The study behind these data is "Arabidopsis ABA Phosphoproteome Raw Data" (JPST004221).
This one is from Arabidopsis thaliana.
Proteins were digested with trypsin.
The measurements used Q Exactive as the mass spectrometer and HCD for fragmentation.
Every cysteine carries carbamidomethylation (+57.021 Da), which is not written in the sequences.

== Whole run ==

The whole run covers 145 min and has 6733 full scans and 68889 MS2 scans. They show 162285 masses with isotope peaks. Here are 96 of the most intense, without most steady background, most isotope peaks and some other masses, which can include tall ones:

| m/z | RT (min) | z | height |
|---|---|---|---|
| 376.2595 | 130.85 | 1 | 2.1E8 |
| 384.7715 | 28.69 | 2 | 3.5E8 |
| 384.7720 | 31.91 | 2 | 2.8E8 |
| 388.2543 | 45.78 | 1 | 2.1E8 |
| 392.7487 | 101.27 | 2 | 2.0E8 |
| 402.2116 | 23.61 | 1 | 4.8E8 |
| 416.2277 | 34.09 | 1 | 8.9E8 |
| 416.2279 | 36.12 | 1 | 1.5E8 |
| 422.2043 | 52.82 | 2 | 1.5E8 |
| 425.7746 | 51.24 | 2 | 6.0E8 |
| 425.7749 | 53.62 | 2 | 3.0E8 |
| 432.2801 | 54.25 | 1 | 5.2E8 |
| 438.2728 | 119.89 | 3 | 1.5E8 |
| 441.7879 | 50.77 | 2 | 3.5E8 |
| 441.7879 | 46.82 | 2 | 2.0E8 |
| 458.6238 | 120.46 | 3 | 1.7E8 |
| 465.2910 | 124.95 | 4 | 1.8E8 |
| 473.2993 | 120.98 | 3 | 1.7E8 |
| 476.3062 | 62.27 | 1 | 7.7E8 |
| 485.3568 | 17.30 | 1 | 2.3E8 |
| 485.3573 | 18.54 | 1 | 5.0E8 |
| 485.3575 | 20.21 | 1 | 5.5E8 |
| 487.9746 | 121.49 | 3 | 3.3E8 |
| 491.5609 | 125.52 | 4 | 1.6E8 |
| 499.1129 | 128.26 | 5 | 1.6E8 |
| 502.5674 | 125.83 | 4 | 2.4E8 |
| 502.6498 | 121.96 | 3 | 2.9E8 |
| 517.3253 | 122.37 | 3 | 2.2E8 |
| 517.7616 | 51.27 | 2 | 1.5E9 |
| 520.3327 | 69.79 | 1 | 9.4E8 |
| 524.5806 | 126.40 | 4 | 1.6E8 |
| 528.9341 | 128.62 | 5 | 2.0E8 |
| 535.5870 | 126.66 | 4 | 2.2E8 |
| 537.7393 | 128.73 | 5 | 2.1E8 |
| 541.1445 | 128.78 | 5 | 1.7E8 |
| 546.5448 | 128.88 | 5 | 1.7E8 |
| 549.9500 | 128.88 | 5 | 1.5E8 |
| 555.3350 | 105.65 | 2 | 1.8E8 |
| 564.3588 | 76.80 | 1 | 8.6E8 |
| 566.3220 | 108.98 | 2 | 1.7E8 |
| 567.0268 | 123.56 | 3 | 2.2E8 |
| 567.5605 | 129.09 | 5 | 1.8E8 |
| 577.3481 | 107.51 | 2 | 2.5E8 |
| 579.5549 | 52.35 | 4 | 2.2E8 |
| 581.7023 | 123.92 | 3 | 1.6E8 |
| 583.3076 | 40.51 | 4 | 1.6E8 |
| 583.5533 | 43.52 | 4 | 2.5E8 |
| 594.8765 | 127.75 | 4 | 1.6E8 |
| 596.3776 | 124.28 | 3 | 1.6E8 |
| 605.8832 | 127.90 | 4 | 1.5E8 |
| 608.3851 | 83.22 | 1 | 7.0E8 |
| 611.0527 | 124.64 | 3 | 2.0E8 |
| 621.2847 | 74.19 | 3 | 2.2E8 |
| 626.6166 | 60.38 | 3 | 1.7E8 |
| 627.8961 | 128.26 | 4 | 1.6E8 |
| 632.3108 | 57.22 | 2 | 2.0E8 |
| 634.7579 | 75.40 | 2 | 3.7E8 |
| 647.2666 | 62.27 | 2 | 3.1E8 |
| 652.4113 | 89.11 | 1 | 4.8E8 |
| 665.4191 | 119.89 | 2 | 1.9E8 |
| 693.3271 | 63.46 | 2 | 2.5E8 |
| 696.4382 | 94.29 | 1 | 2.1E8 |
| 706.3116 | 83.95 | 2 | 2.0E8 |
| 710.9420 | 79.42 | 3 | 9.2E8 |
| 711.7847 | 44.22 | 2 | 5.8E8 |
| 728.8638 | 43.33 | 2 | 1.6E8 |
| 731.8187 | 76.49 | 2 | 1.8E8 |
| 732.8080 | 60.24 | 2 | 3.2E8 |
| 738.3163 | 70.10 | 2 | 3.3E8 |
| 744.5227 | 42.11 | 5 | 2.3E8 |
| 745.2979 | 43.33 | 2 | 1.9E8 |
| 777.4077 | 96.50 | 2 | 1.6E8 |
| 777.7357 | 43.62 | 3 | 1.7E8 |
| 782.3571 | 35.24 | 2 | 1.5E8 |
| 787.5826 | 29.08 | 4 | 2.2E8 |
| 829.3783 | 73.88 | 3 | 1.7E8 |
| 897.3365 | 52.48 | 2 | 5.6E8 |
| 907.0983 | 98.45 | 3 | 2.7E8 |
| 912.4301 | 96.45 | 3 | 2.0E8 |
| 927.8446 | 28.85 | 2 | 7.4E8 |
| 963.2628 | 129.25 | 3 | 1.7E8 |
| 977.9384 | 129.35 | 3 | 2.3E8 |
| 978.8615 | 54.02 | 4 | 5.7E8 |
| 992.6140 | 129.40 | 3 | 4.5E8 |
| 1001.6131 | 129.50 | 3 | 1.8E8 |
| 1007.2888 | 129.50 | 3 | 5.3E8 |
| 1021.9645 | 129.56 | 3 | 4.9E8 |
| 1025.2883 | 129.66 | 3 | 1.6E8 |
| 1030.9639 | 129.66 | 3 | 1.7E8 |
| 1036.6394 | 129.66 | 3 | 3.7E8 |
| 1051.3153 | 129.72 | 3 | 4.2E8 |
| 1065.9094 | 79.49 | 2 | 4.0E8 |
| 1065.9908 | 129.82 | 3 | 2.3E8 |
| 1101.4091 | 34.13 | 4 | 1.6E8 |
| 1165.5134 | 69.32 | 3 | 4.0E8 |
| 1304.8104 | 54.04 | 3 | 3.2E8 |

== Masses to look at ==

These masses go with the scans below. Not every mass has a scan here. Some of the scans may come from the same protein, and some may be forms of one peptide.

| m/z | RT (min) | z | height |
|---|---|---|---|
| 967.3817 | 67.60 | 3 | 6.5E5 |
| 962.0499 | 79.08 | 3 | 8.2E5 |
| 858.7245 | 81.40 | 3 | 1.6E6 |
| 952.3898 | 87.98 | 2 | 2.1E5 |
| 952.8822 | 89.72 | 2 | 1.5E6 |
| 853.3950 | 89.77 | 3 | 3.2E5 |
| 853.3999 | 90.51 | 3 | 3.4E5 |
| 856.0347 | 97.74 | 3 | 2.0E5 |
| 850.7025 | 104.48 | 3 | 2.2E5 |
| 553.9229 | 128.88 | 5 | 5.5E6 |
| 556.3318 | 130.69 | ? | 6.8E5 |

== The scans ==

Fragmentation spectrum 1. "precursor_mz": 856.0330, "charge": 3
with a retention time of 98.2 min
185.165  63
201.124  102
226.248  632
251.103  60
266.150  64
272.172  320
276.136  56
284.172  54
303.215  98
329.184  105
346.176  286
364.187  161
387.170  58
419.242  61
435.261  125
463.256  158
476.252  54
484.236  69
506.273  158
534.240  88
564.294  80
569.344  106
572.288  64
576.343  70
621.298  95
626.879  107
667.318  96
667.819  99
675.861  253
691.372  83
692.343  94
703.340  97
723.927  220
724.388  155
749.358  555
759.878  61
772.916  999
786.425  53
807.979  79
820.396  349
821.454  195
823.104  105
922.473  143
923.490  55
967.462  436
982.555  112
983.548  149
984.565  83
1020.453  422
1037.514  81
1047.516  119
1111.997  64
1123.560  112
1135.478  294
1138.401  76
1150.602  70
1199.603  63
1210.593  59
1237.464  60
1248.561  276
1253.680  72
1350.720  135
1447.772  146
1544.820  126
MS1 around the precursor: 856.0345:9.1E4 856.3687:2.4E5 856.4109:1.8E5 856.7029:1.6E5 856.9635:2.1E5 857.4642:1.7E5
Interpreted peaks:
- y(3) +PFR, 419.242
- y(4) +S, 506.273
- y(5) +D, 621.298
- y(6) +A, 692.343
- y(7) +G, 749.358
- y(8) +A, 820.396
- y(9) +F, 967.462
- y(9)(2+), 484.236
- y(11) +GV, 1123.560
- y(12) +S, 1210.593
- b(4)-98, 387.170
- b(5)-98, 534.240
- int. FAG, 276.136
Leading candidate: AVS[+79.9663]M[+15.9949]FSSSTTSSSSGVFAGADSPFR
Probability correct: 0.25
Also possible: AVSM[+15.9949]FSSS[+79.9663]TTSSSSGVFAGADSPFR (0.10); AVSM[+15.9949]FSS[+79.9663]STTSSSSGVFAGADSPFR (0.10); AVSM[+15.9949]FS[+79.9663]SSTTSSSSGVFAGADSPFR (0.10)

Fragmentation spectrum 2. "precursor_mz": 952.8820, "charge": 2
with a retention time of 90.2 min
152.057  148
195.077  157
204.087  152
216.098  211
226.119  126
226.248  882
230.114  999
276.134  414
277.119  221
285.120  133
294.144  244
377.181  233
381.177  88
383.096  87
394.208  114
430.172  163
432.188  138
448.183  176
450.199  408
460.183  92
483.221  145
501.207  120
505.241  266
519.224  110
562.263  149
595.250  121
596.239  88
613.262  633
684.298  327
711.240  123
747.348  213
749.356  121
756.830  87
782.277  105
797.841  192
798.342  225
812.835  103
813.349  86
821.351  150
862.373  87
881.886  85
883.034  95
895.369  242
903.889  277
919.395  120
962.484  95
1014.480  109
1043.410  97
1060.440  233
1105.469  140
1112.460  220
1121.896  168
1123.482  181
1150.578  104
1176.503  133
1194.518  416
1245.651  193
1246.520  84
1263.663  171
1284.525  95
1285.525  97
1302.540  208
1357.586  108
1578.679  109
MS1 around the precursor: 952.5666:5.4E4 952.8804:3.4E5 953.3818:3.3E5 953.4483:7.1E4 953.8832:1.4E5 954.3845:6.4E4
Interpreted peaks:
- y(2) +QF, 294.144
- y(3) +S, 381.177
- y(5) +Y[+79.9663]S, 711.240
- y(6) +A, 782.277
- b(2) +TQ, 230.114
- b(3) +F, 377.181
- b(4) +Q, 505.241
- b(5) +G, 562.263
- b(7) +GQ, 747.348
- b(8) +N[+0.9840], 862.373
- b(9) +G, 919.395
- b(11) +GF, 1123.482
- b(12) +A, 1194.518
- y(2)-18, 276.134
- y(2)-17, 277.119
- y(4)-18, 450.199
- b(11)-18, 1105.469
- b(12)-18, 1176.503
- p-98(2+), 903.889
Leading candidate: TQFQGGQN[+0.9840]GGFAY[+79.9663]SSQF
Probability correct: 0.90

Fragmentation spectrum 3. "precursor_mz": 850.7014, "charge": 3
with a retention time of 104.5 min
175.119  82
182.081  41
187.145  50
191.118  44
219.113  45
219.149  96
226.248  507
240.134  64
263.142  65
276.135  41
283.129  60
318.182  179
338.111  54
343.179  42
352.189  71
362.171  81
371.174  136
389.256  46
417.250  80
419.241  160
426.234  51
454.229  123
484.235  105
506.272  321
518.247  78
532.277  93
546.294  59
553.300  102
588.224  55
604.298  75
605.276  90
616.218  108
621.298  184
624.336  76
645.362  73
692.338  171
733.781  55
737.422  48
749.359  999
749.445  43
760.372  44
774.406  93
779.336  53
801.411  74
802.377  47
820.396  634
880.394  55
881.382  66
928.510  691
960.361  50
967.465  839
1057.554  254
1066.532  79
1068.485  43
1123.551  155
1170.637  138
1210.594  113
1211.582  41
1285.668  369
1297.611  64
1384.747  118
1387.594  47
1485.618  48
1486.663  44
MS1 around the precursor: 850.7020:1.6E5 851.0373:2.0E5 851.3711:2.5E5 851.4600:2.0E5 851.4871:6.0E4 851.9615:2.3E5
Interpreted peaks:
- y(1) +R, 175.119
- y(3) +PF, 419.241
- y(4) +S, 506.272
- y(5) +D, 621.298
- y(6) +A, 692.338
- y(7) +G, 749.359
- y(8) +A, 820.396
- y(9) +F, 967.465
- y(9)(2+), 484.235
- y(10) +V, 1066.532
- y(11) +G, 1123.551
- y(12) +S, 1210.594
- y(13) +S, 1297.611
- b(3) +AVS[+79.9663], 338.111
- b(5) +MF, 616.218
- y(8)-18, 802.377
- b(3)-98, 240.134
- b(4)-98, 371.174
- b(5)-98, 518.247
- b(6)-98, 605.276
- b(8)-98, 779.336
- b(9)-98, 880.394
- b(9)-18, 960.361
- a(5), 588.224
- int. FA-28, 191.118
- int. FA, 219.113
- int. FAG, 276.135
Leading candidate: AVS[+79.9663]MFSSSTTSSSSGVFAGADSPFR
Probability correct: 0.95
Likely also present: AVFVDLEPTVIDEVR (2+), giving b(3) 318.182, b(4) 417.250, b(5) 532.277, b(6) 645.362, b(7) 774.406, y(8) 928.510, y(9) 1057.554, y(10) 1170.637, y(11) 1285.668

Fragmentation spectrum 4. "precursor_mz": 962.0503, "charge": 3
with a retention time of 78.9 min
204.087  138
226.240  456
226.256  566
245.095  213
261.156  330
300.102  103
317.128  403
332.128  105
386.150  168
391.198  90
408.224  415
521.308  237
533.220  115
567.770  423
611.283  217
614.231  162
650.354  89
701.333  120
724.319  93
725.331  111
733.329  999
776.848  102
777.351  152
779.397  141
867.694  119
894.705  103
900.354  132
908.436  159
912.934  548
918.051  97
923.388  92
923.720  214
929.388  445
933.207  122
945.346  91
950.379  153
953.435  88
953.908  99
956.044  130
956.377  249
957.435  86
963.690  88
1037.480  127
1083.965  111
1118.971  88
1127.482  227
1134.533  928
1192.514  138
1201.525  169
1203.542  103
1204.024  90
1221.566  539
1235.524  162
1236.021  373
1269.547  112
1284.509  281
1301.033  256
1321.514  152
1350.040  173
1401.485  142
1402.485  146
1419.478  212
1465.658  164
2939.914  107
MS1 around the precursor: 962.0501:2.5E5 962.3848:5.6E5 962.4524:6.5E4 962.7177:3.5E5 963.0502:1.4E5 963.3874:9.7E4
Interpreted peaks:
- y(2) +NK, 261.156
- y(3) +F, 408.224
- y(4) +I, 521.308
- y(5) +E, 650.354
- y(6) +E, 779.397
- y(7) +E, 908.436
- y(8) +E, 1037.480
- y(9) +P, 1134.533
- y(9)(2+), 567.770
- y(10) +S, 1221.566
- y(10)(2+), 611.283
- y(12) +PM[+15.9949], 1465.658
- y(12)(2+), 733.329
- y(13)(2+) +S, 776.848
- y(19)(2+), 1083.965
- y(20)(2+) +S, 1127.482
- y(22)(2+) +S[+79.9663]F, 1284.509
- y(23)(2+) +M, 1350.040
- y(23)(3+), 900.354
- b(3) +NAM, 317.128
- b(13), 1419.478
- y(3)-17, 391.198
- y(10)-18, 1203.542
- y(12)-64(2+), 701.333
- y(12)-18(2+), 724.319
- y(20)-17(2+), 1118.971
- y(21)-17(2+), 1192.514
- y(22)-98(2+), 1235.524
- y(23)-98(2+), 1301.033
- b(3)-17, 300.102
- b(4)-98, 386.150
- b(5)-98, 533.220
- b(13)-98, 1321.514
- b(13)-18, 1401.485
- p-98(3+), 929.388
- p-18(3+), 956.044
- p-17(3+), 956.377
- int. PM[+15.9949], 245.095
- int. SPM[+15.9949], 332.128
- int. PEEEE, 614.231
- y(13)(2+) M+1, 777.351
- y(22)-98(2+) M+1, 1236.021
- b(13)-18 M+1, 1402.485
Leading candidate: NAMS[+79.9663]FSSTDHSSSPM[+15.9949]SPEEEEIFNK
Probability correct: 0.65
Also possible: NAMSFS[+79.9663]STDHSSSPM[+15.9949]SPEEEEIFNK (0.25); NAMSFSSTDHS[+79.9663]SSPM[+15.9949]SPEEEEIFNK (0.05)

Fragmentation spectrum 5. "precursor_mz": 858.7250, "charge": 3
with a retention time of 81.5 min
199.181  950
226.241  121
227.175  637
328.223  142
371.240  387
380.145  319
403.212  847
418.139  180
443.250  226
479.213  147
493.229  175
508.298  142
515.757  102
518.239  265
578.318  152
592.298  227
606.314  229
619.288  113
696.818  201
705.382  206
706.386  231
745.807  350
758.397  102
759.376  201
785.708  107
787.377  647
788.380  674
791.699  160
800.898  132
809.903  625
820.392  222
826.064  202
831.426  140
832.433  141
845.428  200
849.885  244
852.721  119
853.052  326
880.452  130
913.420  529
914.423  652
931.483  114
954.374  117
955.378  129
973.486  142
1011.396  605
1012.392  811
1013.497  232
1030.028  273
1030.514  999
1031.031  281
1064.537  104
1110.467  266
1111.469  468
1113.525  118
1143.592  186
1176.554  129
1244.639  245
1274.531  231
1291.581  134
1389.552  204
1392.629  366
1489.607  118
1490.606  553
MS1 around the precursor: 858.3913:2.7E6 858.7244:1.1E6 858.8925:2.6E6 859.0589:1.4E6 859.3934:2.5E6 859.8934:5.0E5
Interpreted peaks:
- y(3) +PVR, 371.240
- y(4) +H, 508.298
- y(6) +SY, 758.397
- y(7) +S, 845.428
- y(8) +Q, 973.486
- y(9) +G, 1030.514
- y(9)(2+), 515.757
- y(10) +I, 1143.592
- y(11) +T, 1244.639
- y(16)(2+), 880.452
- y(19)(2+) +PTT, 1030.028
- y(20)(2+) +S[+79.9663], 1113.525
- y(21)(3+) +M[+15.9949], 791.699
- y(20)-98(2+), 1064.537
- b(4)-98, 418.139
- p-98(3+), 826.064
- p-18(3+), 852.721
- p-17(3+), 853.052
Leading candidate: NSM[+15.9949]S[+79.9663]PTTSLESVTIGQSSYHPVR
Probability correct: 0.95

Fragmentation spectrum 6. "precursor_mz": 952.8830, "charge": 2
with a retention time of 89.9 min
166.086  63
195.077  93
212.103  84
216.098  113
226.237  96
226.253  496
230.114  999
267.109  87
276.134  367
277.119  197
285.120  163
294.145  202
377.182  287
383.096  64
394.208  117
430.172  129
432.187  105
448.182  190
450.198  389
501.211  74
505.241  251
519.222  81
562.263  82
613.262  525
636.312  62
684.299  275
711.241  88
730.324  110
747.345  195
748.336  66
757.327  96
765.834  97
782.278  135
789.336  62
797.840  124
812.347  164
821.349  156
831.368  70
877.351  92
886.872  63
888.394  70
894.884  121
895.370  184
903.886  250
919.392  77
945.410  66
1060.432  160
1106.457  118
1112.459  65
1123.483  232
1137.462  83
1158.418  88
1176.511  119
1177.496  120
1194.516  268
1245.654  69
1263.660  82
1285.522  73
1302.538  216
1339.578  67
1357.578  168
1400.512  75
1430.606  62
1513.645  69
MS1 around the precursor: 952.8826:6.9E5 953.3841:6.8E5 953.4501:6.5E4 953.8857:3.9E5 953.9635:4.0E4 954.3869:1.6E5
The same precursor as scan 2 and at about the same time. A modification may sit on another residue here, which would move the fragments between the two sites. Shared peaks include that scan's b(5), b(7), b(9), b(11), b(12), y(2), y(5) and y(6).
Interpreted peaks:
- y(1) +F, 166.086
- y(2) +Q, 294.145
- y(5) +YS[+79.9663]S, 711.241
- y(6) +A, 782.278
- y(10), 1158.418
- y(13) +GGQ, 1400.512
- b(2) +TQ, 230.114
- b(3) +F, 377.182
- b(4) +Q, 505.241
- b(5) +G, 562.263
- b(7) +GQ, 747.345
- b(9) +N[+0.9840]G, 919.392
- b(11) +GF, 1123.483
- b(12) +A, 1194.516
- b(13) +Y, 1357.578
- y(2)-18, 276.134
- y(2)-17, 277.119
- y(4)-98, 450.198
- y(5)-98, 613.262
- y(6)-98, 684.299
- y(7)-98, 831.368
- y(8)-98, 888.394
- y(9)-98, 945.410
- y(10)-98, 1060.432
- y(13)-98, 1302.538
- y(14)-98, 1430.606
- b(2)-18, 212.103
- b(7)-17, 730.324
- b(11)-17, 1106.457
- b(12)-18, 1176.511
- b(12)-17, 1177.496
- b(13)-18, 1339.578
- b(15)-98, 1513.645
- p-98(2+), 903.886
- int. SQ, 216.098
- int. S[+79.9663]SQ, 383.096
Leading candidate: TQFQGGQN[+0.9840]GGFAYS[+79.9663]SQF
Probability correct: 0.90

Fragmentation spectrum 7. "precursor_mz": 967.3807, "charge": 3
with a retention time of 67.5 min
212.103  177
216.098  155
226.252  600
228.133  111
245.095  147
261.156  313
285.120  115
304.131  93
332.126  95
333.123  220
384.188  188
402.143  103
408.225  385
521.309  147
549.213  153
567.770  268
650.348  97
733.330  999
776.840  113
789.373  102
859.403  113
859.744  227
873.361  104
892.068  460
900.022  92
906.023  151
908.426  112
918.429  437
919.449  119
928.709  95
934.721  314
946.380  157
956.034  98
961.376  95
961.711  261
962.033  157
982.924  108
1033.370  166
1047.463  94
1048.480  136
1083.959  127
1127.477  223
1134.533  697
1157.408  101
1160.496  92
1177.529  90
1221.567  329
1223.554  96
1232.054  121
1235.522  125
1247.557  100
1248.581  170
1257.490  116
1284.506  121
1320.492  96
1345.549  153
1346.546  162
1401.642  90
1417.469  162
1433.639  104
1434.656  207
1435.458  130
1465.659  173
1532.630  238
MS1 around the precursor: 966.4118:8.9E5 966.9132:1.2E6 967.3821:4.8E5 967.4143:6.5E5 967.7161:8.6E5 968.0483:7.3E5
Interpreted peaks:
- y(2) +NK, 261.156
- y(3) +F, 408.225
- y(4) +I, 521.309
- y(5) +E, 650.348
- y(9), 1134.533
- y(9)(2+), 567.770
- y(10) +S, 1221.567
- y(12) +PM[+15.9949], 1465.659
- y(12)(2+), 733.330
- y(13)(2+) +S, 776.840
- y(19)(2+), 1083.959
- y(20)(2+) +S, 1127.477
- y(22)(2+) +S[+79.9663]F, 1284.506
- b(3) +NAM[+15.9949], 333.123
- b(23)(2+), 1320.492
- y(22)-98(2+), 1235.522
- b(4)-98, 402.143
- b(5)-98, 549.213
- b(13)-18, 1417.469
- p-98(3+), 934.721
- p-18(3+), 961.376
- p-17(3+), 961.711
- int. PM[+15.9949], 245.095
- int. SPM[+15.9949], 332.126
Leading candidate: NAM[+15.9949]S[+79.9663]FSSTDHSSSPM[+15.9949]SPEEEEIFNK
Probability correct: 0.90

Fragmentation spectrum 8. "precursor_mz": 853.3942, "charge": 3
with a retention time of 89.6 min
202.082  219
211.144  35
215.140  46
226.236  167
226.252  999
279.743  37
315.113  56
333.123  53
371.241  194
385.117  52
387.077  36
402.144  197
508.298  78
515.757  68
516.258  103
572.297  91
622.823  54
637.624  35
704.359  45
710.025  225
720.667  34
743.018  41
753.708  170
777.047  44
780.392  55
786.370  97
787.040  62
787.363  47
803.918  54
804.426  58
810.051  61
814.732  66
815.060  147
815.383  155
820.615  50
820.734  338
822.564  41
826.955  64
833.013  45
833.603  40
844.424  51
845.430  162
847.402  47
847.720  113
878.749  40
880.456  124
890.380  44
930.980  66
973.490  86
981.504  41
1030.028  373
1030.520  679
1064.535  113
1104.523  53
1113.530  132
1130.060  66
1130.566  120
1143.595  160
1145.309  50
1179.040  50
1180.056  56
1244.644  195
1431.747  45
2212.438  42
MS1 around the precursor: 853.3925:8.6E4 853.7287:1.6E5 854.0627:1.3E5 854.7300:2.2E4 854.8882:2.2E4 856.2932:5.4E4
Against scan 5, this peptide measures about 15.99 Da lighter. The peaks in common include scan 5's y(8), y(9), y(9)(2+), y(10), y(11), y(16)(2+), y(19)(2+) and y(20)(2+). Shifted by that mass, divided by the ion's charge: scan 5's y(21)(3+) to 786.370.
Interpreted peaks:
- y(3) +PVR, 371.241
- y(4) +H, 508.298
- y(7) +SSY, 845.430
- y(8) +Q, 973.490
- y(9) +G, 1030.520
- y(9)(2+), 515.757
- y(10) +I, 1143.595
- y(10)(2+), 572.297
- y(11) +T, 1244.644
- y(11)(2+), 622.823
- y(14)(2+) +ESV, 780.392
- y(16)(2+) +SL, 880.456
- y(17)(2+) +T, 930.980
- y(18)(2+) +T, 981.504
- y(19)(2+) +P, 1030.028
- y(20)(2+) +S[+79.9663], 1113.530
- y(21)(2+) +M, 1179.040
- y(21)(3+), 786.370
- y(22)(3+) +S, 815.383
- b(2) +NS, 202.082
- b(3) +M, 333.123
- y(20)-98(2+), 1064.535
- y(20)-18(2+), 1104.523
- y(21)-98(2+), 1130.060
- b(3)-18, 315.113
- b(4)-98, 402.144
- p-98(3+), 820.734
- p-18(3+), 847.402
- p-17(3+), 847.720
- int. TI, 215.140
- y(21)-98(2+) M+1, 1130.566
Leading candidate: NSMS[+79.9663]PTTSLESVTIGQSSYHPVR
Probability correct: 0.99

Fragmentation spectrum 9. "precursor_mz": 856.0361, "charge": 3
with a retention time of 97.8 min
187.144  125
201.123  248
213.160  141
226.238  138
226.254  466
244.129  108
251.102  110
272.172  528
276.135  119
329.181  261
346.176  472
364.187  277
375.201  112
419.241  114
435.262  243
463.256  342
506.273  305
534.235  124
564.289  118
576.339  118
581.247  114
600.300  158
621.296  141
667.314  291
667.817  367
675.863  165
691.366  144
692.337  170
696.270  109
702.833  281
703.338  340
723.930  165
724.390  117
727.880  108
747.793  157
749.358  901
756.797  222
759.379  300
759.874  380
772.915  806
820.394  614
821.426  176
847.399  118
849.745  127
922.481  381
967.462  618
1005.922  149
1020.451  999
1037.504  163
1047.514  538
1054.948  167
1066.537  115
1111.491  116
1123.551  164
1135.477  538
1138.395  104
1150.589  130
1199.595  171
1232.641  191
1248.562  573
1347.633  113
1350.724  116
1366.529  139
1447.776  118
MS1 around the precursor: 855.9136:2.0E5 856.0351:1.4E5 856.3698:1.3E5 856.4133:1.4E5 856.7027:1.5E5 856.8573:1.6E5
Interpreted peaks:
- y(3) +PFR, 419.241
- y(4) +S, 506.273
- y(5) +D, 621.296
- y(6) +A, 692.337
- y(7) +G, 749.358
- y(8) +A, 820.394
- y(9) +F, 967.462
- y(10) +V, 1066.537
- y(11) +G, 1123.551
- b(5)-98, 534.235
Leading candidate: AVS[+79.9663]M[+15.9949]FSSSTTSSSSGVFAGADSPFR
Probability correct: 0.40
Also possible: AVSM[+15.9949]FS[+79.9663]SSTTSSSSGVFAGADSPFR (0.10); AVSM[+15.9949]FSSSTTSS[+79.9663]SSGVFAGADSPFR (0.05); AVSM[+15.9949]FSSSTTSSSS[+79.9663]GVFAGADSPFR (0.05)

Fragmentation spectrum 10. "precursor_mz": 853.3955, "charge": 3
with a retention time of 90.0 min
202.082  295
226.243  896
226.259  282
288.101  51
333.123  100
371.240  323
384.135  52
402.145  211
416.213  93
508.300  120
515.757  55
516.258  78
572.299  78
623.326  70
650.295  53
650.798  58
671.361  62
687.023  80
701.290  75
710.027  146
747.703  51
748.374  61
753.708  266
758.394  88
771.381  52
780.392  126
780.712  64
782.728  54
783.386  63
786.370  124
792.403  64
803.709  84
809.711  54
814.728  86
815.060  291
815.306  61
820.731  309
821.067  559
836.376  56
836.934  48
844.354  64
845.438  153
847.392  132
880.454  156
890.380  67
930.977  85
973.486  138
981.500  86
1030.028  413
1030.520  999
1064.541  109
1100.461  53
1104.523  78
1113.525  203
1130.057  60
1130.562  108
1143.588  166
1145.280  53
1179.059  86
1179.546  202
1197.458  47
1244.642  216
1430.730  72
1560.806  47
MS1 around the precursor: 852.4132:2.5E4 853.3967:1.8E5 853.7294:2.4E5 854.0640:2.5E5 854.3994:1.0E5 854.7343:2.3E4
Same precursor as scan 8 and at about the same time. Recurring here: scan 8's y(11), y(14)(2+), y(16)(2+), y(17)(2+), y(18)(2+), y(19)(2+), y(20)(2+) and y(21)(3+).
Interpreted peaks:
- y(3) +PVR, 371.240
- y(4) +H, 508.300
- y(5) +Y, 671.361
- y(6) +S, 758.394
- y(8) +QS, 973.486
- y(9)(2+) +G, 515.757
- y(10) +I, 1143.588
- y(10)(2+), 572.299
- y(11) +T, 1244.642
- y(13) +SV, 1430.730
- y(14)(2+) +E, 780.392
- y(15)(2+) +L, 836.934
- y(16)(2+) +S, 880.454
- y(17)(2+) +T, 930.977
- y(18)(2+) +T, 981.500
- y(19)(2+) +P, 1030.028
- y(20)(2+) +S[+79.9663], 1113.525
- y(21)(3+) +M, 786.370
- b(2) +NS, 202.082
- b(3) +M, 333.123
- y(20)-98(2+), 1064.541
- y(20)-18(2+), 1104.523
- y(21)-98(2+), 1130.057
- b(4)-98, 402.145
- b(7)-98, 701.290
- b(11)-18, 1197.458
- p-98(3+), 820.731
- p-18(3+), 847.392
- p-98(3+) M+1, 821.067
- y(21)-98(2+) M+1, 1130.562
Leading candidate: NSMS[+79.9663]PTTSLESVTIGQSSYHPVR
Probability correct: 0.99

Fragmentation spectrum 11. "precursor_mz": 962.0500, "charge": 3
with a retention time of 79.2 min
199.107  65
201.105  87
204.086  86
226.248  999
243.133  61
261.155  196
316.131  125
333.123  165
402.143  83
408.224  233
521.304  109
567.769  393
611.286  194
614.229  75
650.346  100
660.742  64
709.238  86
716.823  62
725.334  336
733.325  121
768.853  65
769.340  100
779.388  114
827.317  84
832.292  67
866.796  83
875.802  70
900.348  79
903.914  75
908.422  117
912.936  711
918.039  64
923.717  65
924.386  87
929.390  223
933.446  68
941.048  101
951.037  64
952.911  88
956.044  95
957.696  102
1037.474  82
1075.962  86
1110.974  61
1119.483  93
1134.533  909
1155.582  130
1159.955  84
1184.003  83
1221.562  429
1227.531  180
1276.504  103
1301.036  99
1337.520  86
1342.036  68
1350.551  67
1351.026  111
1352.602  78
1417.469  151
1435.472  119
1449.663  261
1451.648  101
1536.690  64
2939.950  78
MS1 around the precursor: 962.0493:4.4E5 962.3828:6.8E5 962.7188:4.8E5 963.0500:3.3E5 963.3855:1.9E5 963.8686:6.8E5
Interpreted peaks:
- y(2) +NK, 261.155
- y(3) +F, 408.224
- y(4) +I, 521.304
- y(5) +E, 650.346
- y(6) +E, 779.388
- y(7) +E, 908.422
- y(8) +E, 1037.474
- y(9) +P, 1134.533
- y(9)(2+), 567.769
- y(10) +S, 1221.562
- y(10)(2+), 611.286
- y(11) +M, 1352.602
- y(12) +P, 1449.663
- y(12)(2+), 725.334
- y(13) +S, 1536.690
- y(13)(2+), 768.853
- y(19)(2+), 1075.962
- y(22)(2+) +SFS[+79.9663], 1276.504
- b(3) +NAM[+15.9949], 333.123
- b(13), 1435.472
- b(15)(2+) +PM, 832.292
- b(16)(2+) +S, 875.802
- y(12)-17(2+), 716.823
- y(21)-98(2+), 1184.003
- y(22)-98(2+), 1227.531
- y(23)-98(2+), 1301.036
- b(4)-18, 402.143
- b(13)-98, 1337.520
- b(13)-18, 1417.469
- b(13)-18(2+), 709.238
- b(16)-18(2+), 866.796
- p-98(3+), 929.390
- p-18(3+), 956.044
- int. EI, 243.133
- int. SPM, 316.131
- int. PEEEE, 614.229
Leading candidate: NAM[+15.9949]SFS[+79.9663]STDHSSSPMSPEEEEIFNK
Probability correct: 0.45
Also possible: NAM[+15.9949]S[+79.9663]FSSTDHSSSPMSPEEEEIFNK (0.45)

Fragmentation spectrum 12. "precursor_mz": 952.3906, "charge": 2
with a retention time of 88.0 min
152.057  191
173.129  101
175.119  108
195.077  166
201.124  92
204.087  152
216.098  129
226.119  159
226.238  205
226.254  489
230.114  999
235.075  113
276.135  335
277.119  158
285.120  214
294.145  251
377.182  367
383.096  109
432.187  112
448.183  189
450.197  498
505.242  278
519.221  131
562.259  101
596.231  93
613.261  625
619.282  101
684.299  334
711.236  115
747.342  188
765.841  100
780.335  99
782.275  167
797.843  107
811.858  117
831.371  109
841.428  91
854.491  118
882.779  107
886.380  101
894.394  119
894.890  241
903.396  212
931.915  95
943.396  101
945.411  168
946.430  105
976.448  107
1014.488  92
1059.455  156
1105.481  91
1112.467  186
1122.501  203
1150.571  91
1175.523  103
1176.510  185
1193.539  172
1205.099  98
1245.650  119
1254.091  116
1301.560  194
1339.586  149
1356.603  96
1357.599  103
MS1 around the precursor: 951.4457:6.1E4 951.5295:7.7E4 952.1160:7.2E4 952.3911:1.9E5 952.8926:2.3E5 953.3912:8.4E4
Relative to scan 2, the neutral mass is about 0.98 Da lighter. Recurring here: scan 2's b(2), b(3), b(4), b(5), b(7), y(2), y(5) and y(6). Moved by the same mass: that scan's b(11) to 1122.501, b(12) to 1193.539.
Interpreted peaks:
- y(2) +QF, 294.145
- y(5) +YSS[+79.9663], 711.236
- y(6) +A, 782.275
- b(2) +TQ, 230.114
- b(3) +F, 377.182
- b(4) +Q, 505.242
- b(5) +G, 562.259
- b(6) +G, 619.282
- b(7) +Q, 747.342
- b(11), 1122.501
- b(12) +A, 1193.539
- b(13) +Y, 1356.603
- y(2)-18, 276.135
- y(2)-17, 277.119
- y(4)-98, 450.197
- y(5)-98, 613.261
- y(6)-98, 684.299
- y(7)-98, 831.371
- y(9)-98, 945.411
- y(10)-98, 1059.455
- y(13)-98, 1301.560
- b(11)-17, 1105.481
- b(12)-18, 1175.523
- b(12)-17, 1176.510
- b(13)-17, 1339.586
- p-98(2+), 903.396
- p-18(2+), 943.396
- int. SS[+79.9663]Q, 383.096
- b(13) M+1, 1357.599
Leading candidate: TQFQGGQNGGFAYSS[+79.9663]QF
Probability correct: 0.60
Also possible: TQFQGGQNGGFAYS[+79.9663]SQF (0.40)

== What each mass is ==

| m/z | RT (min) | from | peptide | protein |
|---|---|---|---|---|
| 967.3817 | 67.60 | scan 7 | NAM[+15.9949]S[+79.9663]FSSTDHSSSPM[+15.9949]SPEEEEIFNK | PUB41 |
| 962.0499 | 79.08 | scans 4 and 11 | NAMS[+79.9663]FSSTDHSSSPM[+15.9949]SPEEEEIFNK (site uncertain) | PUB41 |
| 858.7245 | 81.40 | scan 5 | NSM[+15.9949]S[+79.9663]PTTSLESVTIGQSSYHPVR | PUB41 |
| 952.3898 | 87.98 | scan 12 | TQFQGGQNGGFAYSS[+79.9663]QF (site uncertain) | PUB41 |
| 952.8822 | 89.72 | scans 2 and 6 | TQFQGGQN[+0.9840]GGFAYS[+79.9663]SQF | PUB41 |
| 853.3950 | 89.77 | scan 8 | NSMS[+79.9663]PTTSLESVTIGQSSYHPVR | PUB41 |
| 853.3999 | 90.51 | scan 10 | NSMS[+79.9663]PTTSLESVTIGQSSYHPVR | PUB41 |
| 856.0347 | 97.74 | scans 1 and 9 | AVS[+79.9663]M[+15.9949]FSSSTTSSSSGVFAGADSPFR (only a guess) | PUB41, if the peptide is right |
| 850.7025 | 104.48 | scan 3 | AVS[+79.9663]MFSSSTTSSSSGVFAGADSPFR | PUB41 |
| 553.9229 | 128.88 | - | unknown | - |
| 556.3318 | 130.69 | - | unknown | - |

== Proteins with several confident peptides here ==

- Scans 2, 3, 4, 5, 6, 7, 8, 10, 11 and 12: 4 peptides of U-box domain-containing protein 41 (PUB41, Q0WUF6). These scans cover residues 170-242 and 543-559 of its 559 residues. Scans 1 and 9 may belong here too.